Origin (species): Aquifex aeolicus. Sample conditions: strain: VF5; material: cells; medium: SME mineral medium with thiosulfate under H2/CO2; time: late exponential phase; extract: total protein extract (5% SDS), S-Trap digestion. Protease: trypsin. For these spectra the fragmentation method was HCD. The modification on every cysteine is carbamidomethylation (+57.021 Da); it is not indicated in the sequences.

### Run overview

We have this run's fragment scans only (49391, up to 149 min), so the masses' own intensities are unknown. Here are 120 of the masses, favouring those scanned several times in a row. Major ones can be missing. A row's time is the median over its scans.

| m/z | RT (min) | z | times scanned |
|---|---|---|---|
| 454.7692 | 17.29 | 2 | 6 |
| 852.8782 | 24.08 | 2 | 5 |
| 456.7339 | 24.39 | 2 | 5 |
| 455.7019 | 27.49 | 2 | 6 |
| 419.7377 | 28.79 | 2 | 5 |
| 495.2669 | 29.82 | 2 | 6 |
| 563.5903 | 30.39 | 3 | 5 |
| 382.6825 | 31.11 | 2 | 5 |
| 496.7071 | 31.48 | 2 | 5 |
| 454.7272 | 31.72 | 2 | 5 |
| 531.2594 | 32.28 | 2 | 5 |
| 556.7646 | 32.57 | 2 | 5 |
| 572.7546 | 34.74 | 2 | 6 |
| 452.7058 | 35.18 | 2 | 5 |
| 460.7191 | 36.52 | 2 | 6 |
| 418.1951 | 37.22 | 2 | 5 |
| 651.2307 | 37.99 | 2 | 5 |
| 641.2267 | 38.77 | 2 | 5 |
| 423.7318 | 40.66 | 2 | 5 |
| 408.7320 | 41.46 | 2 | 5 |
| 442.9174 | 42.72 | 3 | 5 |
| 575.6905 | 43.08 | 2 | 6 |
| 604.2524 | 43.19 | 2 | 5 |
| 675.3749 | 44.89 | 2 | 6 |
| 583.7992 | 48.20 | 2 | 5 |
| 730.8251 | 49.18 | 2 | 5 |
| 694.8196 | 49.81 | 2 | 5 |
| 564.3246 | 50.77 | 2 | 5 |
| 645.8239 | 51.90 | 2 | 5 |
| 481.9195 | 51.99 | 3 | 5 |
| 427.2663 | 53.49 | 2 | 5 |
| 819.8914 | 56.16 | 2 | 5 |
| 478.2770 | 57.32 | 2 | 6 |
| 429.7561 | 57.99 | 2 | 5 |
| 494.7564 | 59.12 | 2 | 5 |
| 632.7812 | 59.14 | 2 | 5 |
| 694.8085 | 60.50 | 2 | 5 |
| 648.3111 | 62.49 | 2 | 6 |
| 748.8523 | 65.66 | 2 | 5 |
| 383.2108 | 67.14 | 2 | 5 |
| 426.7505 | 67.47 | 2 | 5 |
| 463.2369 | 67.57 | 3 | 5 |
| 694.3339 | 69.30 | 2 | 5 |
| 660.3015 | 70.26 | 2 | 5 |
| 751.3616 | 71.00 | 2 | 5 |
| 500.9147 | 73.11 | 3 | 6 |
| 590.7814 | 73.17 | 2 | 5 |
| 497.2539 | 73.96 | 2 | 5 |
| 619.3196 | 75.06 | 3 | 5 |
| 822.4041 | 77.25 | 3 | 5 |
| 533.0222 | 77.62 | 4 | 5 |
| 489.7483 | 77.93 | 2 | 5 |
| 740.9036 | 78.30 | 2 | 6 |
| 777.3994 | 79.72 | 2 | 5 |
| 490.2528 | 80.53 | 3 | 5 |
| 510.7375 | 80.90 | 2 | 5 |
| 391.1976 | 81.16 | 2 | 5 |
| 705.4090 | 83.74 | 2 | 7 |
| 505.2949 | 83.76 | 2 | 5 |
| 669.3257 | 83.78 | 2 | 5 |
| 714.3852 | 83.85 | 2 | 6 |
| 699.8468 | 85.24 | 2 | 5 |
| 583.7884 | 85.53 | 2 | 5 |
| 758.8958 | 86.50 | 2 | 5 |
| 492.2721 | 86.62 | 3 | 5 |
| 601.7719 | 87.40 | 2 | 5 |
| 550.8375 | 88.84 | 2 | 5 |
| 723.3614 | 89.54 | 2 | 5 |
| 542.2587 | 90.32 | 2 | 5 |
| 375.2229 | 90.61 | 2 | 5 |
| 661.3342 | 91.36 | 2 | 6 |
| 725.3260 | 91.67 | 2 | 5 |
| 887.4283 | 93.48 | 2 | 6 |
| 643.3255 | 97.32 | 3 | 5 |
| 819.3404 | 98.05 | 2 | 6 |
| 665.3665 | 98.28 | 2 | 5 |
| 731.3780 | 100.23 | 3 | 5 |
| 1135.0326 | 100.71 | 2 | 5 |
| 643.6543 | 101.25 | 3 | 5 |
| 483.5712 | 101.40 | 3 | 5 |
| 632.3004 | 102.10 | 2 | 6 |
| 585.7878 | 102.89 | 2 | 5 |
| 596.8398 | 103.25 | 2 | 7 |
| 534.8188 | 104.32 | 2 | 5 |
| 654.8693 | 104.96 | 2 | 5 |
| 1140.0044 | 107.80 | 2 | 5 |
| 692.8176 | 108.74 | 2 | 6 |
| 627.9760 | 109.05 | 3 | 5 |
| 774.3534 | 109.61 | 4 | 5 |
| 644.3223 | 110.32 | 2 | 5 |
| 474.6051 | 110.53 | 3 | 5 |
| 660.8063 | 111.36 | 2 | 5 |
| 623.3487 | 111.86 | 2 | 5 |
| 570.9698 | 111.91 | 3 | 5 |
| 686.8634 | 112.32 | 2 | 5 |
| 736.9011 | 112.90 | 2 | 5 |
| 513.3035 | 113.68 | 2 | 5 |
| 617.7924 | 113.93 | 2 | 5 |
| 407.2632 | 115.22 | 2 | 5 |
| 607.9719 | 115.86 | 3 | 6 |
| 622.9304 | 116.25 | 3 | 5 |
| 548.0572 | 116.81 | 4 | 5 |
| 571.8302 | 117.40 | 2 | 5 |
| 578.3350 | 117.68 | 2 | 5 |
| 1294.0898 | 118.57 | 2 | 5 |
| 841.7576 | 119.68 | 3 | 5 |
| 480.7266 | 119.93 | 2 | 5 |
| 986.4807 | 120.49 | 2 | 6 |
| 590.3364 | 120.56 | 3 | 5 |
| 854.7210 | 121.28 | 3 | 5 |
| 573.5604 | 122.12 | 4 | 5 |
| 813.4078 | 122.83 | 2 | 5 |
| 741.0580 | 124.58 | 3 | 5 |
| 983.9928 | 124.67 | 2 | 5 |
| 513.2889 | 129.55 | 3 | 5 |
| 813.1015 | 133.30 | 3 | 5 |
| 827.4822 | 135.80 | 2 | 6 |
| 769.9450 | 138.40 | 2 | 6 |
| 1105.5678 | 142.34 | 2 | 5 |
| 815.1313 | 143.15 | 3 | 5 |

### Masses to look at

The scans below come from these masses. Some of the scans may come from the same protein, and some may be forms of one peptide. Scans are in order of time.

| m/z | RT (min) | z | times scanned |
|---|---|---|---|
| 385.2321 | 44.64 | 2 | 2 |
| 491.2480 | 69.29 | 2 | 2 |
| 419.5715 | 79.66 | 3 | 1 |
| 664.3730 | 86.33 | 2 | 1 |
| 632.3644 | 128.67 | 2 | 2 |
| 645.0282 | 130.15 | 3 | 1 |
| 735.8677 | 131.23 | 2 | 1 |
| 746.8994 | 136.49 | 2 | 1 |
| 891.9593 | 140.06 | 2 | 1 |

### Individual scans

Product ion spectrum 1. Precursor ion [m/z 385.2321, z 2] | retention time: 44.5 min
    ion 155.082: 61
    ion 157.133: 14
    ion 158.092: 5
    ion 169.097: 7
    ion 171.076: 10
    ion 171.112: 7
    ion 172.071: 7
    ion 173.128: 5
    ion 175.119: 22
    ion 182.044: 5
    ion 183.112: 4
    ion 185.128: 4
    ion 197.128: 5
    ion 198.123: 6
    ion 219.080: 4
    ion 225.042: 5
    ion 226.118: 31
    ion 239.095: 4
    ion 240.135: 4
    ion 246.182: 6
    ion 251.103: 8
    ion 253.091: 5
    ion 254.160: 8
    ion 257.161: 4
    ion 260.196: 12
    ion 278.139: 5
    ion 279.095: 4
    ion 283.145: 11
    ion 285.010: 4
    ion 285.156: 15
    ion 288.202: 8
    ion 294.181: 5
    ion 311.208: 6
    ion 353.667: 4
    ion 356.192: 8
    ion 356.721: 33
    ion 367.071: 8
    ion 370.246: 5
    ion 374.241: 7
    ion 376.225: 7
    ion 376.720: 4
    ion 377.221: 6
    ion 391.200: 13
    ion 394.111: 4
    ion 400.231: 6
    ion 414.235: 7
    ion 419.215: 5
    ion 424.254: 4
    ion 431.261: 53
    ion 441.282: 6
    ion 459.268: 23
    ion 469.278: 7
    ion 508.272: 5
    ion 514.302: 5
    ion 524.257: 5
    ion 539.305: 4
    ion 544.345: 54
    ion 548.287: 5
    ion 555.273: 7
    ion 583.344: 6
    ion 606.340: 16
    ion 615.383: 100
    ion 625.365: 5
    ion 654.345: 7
Peak annotations: y2 +LK 260.196, y3 +N 374.241, y4 +G 431.261, y5 +L 544.345, y6 +A 615.383, y7²⁺ +P 356.721, b2 +GP 155.082, b3 +A 226.118, y4-NH3 414.235, a3 198.123, precursor-H2O²⁺ 376.225, precursor-NH3²⁺ 376.720, internal-AL-CO 157.133, internal-PA 169.097, internal-LG 171.112, internal-GN 172.071, internal-AL 185.128, internal-LGN 285.156, internal-ALGN 356.192
Assignment: GPALGNLK
Estimated confidence: near certain, 99%
Could also be: none
Protein: D-lactate dehydrogenase (dld1, O67645)

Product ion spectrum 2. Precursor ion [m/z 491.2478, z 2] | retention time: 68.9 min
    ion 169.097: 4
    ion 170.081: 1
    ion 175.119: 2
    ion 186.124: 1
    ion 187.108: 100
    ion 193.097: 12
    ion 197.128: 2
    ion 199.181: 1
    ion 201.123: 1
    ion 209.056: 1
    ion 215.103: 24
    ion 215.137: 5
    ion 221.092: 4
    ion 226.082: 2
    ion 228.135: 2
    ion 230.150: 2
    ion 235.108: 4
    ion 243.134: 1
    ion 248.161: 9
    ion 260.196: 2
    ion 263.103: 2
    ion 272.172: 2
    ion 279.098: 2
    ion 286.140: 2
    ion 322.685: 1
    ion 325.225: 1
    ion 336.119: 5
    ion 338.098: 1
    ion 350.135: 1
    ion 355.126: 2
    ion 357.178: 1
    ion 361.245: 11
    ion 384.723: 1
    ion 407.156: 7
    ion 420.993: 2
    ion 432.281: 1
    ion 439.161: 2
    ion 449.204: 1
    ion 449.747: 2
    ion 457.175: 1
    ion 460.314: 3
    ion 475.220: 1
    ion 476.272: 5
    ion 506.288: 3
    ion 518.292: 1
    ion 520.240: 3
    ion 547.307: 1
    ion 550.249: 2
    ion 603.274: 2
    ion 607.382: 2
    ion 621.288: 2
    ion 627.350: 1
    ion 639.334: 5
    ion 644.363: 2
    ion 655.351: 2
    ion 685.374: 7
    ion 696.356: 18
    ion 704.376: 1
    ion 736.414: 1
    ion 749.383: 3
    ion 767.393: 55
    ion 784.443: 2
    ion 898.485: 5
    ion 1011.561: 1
Peak annotations: y2 +TK 248.161, y3 +L 361.245, y4 +D 476.272, y5 +Y 639.334, y6 +G 696.356, y7 +A 767.393, b2 +DV 215.103, b3 +A 286.140, y2-H2O 230.150, y7-H2O 749.383, a2 187.108, internal-GY-CO 193.097, internal-LT-H2O 197.128, internal-LT 215.137, internal-GY 221.092, internal-VAG 228.135, internal-YD 279.098, internal-GYD 336.119, internal-AGYD 407.156, internal-GYDL 449.204
Assignment: DVAGYDLTK
Estimated confidence: near certain, 99%
Could also be: none
Protein: D-lactate dehydrogenase (dld1, O67645)

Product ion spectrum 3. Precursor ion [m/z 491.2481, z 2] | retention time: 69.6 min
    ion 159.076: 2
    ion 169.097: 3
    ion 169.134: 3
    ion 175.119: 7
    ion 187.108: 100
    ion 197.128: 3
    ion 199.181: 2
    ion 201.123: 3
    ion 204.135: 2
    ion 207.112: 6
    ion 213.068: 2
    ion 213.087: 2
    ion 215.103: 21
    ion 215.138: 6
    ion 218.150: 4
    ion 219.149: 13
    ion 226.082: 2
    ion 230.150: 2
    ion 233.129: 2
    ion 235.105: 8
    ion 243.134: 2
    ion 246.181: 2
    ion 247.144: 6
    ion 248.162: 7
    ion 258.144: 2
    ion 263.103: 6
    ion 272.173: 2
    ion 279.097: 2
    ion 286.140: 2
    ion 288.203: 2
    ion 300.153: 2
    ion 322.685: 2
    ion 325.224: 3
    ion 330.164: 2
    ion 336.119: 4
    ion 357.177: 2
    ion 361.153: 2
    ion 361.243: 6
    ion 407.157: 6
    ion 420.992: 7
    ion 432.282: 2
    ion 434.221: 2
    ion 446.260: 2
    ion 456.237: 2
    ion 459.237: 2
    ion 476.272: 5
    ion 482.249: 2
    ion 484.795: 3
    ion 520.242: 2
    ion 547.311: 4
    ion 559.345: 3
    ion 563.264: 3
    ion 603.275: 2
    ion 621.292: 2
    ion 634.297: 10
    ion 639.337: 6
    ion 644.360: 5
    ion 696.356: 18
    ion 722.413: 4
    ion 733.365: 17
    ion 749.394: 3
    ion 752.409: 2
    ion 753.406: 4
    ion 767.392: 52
Same precursor as scan 2. The peaks in common include scan 2's b2, b3, y2, y3, y4, y5, y6 and y7.
Peak annotations: y2 +TK 248.162, y3 +L 361.243, y4 +D 476.272, y5 +Y 639.337, y6 +G 696.356, y7 +A 767.392, b2 +DV 215.103, b3 +A 286.140, y2-H2O 230.150, a2 187.108, a3 258.144, precursor-H2O²⁺ 482.249, internal-LT-H2O 197.128, internal-LT 215.138, internal-YD 279.097, internal-DLT 330.164, internal-GYD 336.119, internal-AGYD 407.157
Assignment: DVAGYDLTK
Estimated confidence: near certain, 99%
Could also be: none
Protein: D-lactate dehydrogenase (dld1, O67645)

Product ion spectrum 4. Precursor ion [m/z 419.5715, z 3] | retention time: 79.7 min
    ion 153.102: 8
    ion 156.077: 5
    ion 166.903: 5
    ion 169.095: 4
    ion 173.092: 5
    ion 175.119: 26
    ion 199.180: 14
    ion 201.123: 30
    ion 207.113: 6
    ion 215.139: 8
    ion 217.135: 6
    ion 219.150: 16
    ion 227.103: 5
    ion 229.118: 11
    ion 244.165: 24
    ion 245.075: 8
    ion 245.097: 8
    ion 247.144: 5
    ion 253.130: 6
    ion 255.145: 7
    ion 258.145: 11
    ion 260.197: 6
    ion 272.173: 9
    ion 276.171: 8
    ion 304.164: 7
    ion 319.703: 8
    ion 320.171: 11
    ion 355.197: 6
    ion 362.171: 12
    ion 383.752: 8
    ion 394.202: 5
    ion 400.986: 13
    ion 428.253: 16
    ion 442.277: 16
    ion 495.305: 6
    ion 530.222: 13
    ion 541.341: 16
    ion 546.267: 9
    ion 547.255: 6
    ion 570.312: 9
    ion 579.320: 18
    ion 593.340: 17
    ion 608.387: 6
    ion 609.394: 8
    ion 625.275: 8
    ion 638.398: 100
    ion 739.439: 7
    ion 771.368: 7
Peak annotations: y1 +R 175.119, y2 +P 272.173, y4 +GL 442.277, y5 +V 541.341, y6 +P 638.398, y6²⁺ 319.703, y7²⁺ +K 383.752, y10²⁺ +EDF 579.320, b2 +VE 229.118, y2-NH3 255.145, y10-H2O²⁺ 570.312, a2 201.123, internal-ED 245.075, internal-FK 276.171
Assignment: VEDFKPVGLPR
Estimated confidence: near certain, 99%
Could also be: none
Protein: D-lactate dehydrogenase (dld1, O67645)

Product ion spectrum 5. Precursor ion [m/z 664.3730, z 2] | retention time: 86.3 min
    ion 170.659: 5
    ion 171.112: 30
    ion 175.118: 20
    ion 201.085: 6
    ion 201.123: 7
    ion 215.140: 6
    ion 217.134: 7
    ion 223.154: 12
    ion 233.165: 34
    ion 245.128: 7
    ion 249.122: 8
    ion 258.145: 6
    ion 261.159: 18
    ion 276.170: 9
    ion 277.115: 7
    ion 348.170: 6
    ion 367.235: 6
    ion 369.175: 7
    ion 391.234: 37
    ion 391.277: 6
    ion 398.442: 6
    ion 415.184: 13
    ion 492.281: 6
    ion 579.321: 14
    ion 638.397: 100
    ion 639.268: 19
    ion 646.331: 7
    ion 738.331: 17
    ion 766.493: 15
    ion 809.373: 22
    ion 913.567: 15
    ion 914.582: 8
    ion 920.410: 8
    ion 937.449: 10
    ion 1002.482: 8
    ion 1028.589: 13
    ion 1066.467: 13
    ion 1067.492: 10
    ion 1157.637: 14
Relative to scan 4, the neutral mass is about 71.04 Da heavier. Recurring here: that scan's y1, y6 and y10²⁺.
Peak annotations: y1 +R 175.118, y6 638.397, y7 +K 766.493, y8 +F 913.567, y9 +D 1028.589, y10 +E 1157.637, y10²⁺ 579.321, b2 +AV 171.112, b4 +ED 415.184, internal-FK 276.170, internal-PVGL 367.235
Assignment: AVEDFKPVGLPR
Estimated confidence: near certain, 99%
Could also be: none
Protein: D-lactate dehydrogenase (dld1, O67645)

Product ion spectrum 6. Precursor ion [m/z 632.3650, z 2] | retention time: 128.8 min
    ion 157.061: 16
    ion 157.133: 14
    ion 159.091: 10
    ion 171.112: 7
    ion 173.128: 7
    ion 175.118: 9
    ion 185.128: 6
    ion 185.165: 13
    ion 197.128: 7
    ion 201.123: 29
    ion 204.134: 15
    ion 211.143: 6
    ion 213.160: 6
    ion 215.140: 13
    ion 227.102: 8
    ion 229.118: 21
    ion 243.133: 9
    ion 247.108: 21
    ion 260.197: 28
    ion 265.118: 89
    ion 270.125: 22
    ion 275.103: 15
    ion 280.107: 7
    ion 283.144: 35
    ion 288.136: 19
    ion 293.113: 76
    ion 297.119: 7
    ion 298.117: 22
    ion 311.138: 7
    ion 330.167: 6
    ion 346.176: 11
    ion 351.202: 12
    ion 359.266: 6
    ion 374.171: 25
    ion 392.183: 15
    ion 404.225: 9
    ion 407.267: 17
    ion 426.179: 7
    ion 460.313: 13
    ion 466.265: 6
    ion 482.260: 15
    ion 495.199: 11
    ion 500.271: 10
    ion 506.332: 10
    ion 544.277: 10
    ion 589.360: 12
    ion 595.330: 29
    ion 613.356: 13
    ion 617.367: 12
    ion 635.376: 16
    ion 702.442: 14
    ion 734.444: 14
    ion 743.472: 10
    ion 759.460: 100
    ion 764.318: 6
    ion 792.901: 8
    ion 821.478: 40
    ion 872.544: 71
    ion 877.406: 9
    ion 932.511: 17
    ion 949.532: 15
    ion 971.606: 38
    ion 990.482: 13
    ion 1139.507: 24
Peak annotations: y2 +IK 260.197, y3 +V 359.266, y4 +T 460.313, y5 +E 589.360, y6 +L 702.442, y7 +G 759.460, y8 +L 872.544, y9 +V 971.606, b2 +EY 293.113, b3 +V 392.183, b2-H2O 275.103, b3-H2O 374.171, b5-H2O 544.277, a2 265.118, internal-LG 171.112, internal-TV-CO 173.128, internal-VL-CO 185.165, internal-TV 201.123, internal-VL 213.160, internal-LE-CO 215.140, internal-LE 243.133, internal-ETV 330.167
Assignment: EYVLGLETVIK
Estimated confidence: near certain, 99%
Could also be: none
Protein: D-lactate dehydrogenase (dld1, O67645)

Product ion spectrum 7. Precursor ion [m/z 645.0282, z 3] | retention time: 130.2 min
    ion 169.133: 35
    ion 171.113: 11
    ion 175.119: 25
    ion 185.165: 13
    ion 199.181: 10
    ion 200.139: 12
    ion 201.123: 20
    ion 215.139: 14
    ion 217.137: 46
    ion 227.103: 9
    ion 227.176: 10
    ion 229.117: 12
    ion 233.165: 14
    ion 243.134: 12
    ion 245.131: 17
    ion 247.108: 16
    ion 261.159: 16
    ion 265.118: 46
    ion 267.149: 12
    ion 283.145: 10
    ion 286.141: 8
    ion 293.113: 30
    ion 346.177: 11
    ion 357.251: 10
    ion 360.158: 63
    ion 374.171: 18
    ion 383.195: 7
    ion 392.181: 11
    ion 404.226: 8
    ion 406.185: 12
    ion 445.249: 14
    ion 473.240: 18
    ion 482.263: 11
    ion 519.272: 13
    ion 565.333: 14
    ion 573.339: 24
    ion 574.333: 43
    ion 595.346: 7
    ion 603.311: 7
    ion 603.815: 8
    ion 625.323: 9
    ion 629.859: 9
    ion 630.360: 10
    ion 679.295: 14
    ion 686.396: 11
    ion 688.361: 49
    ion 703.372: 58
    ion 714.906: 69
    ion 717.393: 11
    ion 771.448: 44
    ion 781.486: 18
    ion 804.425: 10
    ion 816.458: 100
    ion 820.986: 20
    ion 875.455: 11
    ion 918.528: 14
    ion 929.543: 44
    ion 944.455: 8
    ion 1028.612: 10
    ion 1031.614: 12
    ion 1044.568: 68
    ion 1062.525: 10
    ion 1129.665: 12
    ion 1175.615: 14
Compared with scan 6, the neutral mass is about 669.35 Da heavier. The peaks in common include scan 6's b2 and b3. Moved by the same mass: scan 6's y2 to 929.543 (y8 here), y3 to 1028.612 (y9 here), y4 to 1129.665 (y10 here).
Peak annotations: y1 +R 175.119, y5 573.339, y6 +N[+0.9840] 688.361, y7 +K 816.458, y8 +I 929.543, y9 +V 1028.612, y10 +T 1129.665, y10²⁺ 565.333, y11²⁺ +E 629.859, y12²⁺ +L 686.396, y13²⁺ +G 714.906, y14²⁺ +L 771.448, y15²⁺ +V 820.986, b2 +EY 293.113, b3 +V 392.181, b3-H2O 374.171, a2 265.118, internal-LG 171.113, internal-TV 201.123, internal-LE-CO 215.139, internal-EV 229.117, internal-LE 243.134, internal-GEV 286.141, y11²⁺+i 630.360
Assignment: EYVLGLETVIKN[+0.9840]GEVIR
Estimated confidence: near certain, 99%
Could also be: none
Protein: D-lactate dehydrogenase (dld1, O67645)

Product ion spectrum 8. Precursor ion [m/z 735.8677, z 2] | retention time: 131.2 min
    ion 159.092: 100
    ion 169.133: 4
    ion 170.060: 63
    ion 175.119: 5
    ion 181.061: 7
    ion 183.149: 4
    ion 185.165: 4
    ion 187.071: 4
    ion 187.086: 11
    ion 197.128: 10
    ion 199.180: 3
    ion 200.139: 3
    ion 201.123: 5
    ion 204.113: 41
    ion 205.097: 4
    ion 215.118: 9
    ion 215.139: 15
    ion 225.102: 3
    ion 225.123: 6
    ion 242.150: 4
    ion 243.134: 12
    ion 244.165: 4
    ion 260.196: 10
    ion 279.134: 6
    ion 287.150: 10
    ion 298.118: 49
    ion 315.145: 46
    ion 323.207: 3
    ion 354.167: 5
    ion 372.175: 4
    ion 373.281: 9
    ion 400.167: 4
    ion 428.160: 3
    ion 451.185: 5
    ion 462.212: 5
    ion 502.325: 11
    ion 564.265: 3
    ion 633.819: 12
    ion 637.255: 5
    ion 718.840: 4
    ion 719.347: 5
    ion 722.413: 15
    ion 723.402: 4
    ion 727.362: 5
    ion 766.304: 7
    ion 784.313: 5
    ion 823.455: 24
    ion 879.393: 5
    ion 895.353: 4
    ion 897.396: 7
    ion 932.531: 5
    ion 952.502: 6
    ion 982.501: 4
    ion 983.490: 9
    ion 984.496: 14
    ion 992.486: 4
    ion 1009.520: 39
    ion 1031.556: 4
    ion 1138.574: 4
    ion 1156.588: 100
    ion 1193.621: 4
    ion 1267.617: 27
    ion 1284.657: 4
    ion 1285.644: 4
Peak annotations: y2 +LK 260.196, y3 +L 373.281, y4 +E 502.325, y6 +GY 722.413, y7 +T 823.455, y8 +E 952.502, y9 +G 1009.520, y10 +F 1156.588, y11 +Q 1284.657, b2 +WQ 315.145, b3 +F 462.212, y9-NH3 992.486, y10-H2O 1138.574, y11-NH3 1267.617, y11-H2O²⁺ 633.819, b2-NH3 298.118, a2 287.150, precursor-NH3²⁺ 727.362, internal-GE 187.071, internal-FG 205.097, internal-EL-CO 215.139, internal-EL-H2O 225.123, internal-EL 243.134, internal-ETGY 451.185, imm W 159.092
Assignment: WQFGETGYELLK
Estimated confidence: near certain, 99%
Could also be: none
Protein: D-lactate dehydrogenase (dld1, O67645)

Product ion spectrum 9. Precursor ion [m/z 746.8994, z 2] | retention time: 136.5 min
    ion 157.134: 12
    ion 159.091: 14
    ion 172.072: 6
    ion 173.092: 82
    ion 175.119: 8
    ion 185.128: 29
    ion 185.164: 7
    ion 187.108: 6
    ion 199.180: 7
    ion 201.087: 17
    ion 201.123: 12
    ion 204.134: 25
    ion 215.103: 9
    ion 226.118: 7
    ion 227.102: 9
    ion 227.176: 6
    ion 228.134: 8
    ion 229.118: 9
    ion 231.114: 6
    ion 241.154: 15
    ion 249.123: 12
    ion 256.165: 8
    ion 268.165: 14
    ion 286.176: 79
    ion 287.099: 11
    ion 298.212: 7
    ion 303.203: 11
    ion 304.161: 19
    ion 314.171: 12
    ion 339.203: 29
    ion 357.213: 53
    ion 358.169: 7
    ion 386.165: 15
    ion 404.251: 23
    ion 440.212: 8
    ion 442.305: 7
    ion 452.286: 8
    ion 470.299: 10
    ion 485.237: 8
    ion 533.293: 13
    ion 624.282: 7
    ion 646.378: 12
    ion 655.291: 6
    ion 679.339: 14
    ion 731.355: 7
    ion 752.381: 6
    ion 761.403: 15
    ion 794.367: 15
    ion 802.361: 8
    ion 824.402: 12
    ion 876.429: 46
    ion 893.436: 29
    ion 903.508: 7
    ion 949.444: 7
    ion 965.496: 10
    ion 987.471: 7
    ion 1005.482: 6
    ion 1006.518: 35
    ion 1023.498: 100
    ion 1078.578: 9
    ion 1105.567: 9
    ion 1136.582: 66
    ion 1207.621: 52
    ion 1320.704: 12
Peak annotations: y2 +GK 204.134, y3 +V 303.203, y4 +T 404.251, y5 +E 533.293, y6 +L 646.378, y7 +D 761.403, y8 +D 876.429, y9 +F 1023.498, y10 +L 1136.582, y11 +A 1207.621, y12 +L 1320.704, b2 +TA 173.092, b3 +L 286.176, b4 +A 357.213, b5 +L 470.299, y2-NH3 187.108, y9-H2O 1005.482, b3-H2O 268.165, b4-H2O 339.203, b5-H2O 452.286, a5 442.305, internal-AL-CO 157.134, internal-AL 185.128, internal-TV 201.123, internal-DL 229.118, internal-ALA 256.165, internal-LAL 298.212
Assignment: TALALFDDLETVGK
Estimated confidence: near certain, 99%
Could also be: none
Protein: D-lactate dehydrogenase (dld1, O67645)

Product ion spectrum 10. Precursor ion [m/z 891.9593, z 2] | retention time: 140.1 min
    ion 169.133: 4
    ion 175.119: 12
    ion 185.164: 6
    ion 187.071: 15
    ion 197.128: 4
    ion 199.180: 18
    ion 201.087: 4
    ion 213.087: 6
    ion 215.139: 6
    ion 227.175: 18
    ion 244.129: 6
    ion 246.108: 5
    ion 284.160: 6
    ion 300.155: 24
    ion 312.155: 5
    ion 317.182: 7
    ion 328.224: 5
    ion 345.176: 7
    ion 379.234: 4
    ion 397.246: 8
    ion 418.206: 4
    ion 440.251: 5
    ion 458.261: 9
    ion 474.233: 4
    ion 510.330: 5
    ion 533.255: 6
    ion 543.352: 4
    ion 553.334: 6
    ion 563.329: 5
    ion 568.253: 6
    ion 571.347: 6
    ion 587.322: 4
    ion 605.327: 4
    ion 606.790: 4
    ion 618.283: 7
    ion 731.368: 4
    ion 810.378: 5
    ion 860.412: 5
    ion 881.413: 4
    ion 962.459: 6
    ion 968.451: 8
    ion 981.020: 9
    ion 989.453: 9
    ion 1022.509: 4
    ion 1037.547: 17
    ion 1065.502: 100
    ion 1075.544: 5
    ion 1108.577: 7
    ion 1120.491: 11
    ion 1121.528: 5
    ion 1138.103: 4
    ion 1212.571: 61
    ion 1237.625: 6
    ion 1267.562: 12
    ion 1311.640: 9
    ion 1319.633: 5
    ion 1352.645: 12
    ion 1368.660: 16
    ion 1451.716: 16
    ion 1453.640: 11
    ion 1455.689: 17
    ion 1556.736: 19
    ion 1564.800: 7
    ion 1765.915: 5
Peak annotations: y1 +R 175.119, y4 +FMD 568.253, y6 +LE 810.378, y7 +A 881.413, y8 +S 968.451, y9 +P 1065.502, y9²⁺ 533.255, y10 +F 1212.571, y10²⁺ 606.790, y11 +V 1311.640, y12 +G 1368.660, y13 +S 1455.689, y14 +T 1556.736, b2 +IL 227.175, b3 +T 328.224, b6 +SGV 571.347, b4-H2O 397.246, b6-H2O 553.334, a2 199.180, a6 543.352, internal-LT-H2O 197.128, internal-LT 215.139, internal-SGV 244.129, internal-TSG 246.108, internal-TSGV 345.176
Assignment: ILTSGVFPSALEFMDR
Estimated confidence: near certain, 99%
Could also be: none
Protein: D-lactate dehydrogenase (dld1, O67645)
Apparently also in the isolation window: GELVAELPVSLIVDEAPVYDRPYK, charge 3, m/z 891.48; its peaks: b2 187.071, b3 300.155, y4 563.329, y8 1037.547, y9 1108.577, y10 1237.625, y11 1352.645, y12 1451.716, y13 1564.800

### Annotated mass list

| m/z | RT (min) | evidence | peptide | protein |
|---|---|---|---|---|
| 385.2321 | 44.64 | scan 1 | GPALGNLK | dld1 |
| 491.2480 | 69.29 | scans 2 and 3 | DVAGYDLTK | dld1 |
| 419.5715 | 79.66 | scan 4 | VEDFKPVGLPR | dld1 |
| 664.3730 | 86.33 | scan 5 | AVEDFKPVGLPR | dld1 |
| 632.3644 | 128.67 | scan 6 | EYVLGLETVIK | dld1 |
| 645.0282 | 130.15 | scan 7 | EYVLGLETVIKN[+0.9840]GEVIR | dld1 |
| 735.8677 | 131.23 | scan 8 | WQFGETGYELLK | dld1 |
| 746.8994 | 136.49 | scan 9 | TALALFDDLETVGK | dld1 |
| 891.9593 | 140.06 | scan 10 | ILTSGVFPSALEFMDR | dld1 |

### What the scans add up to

- Scans 1, 2, 3, 4, 5, 6, 7, 8, 9 and 10: 9 peptides of D-lactate dehydrogenase (dld1, O67645). These scans cover residues 185-201, 209-217, 245-258, 263-278, 283-294, 349-356 and 451-462 of its 482 residues.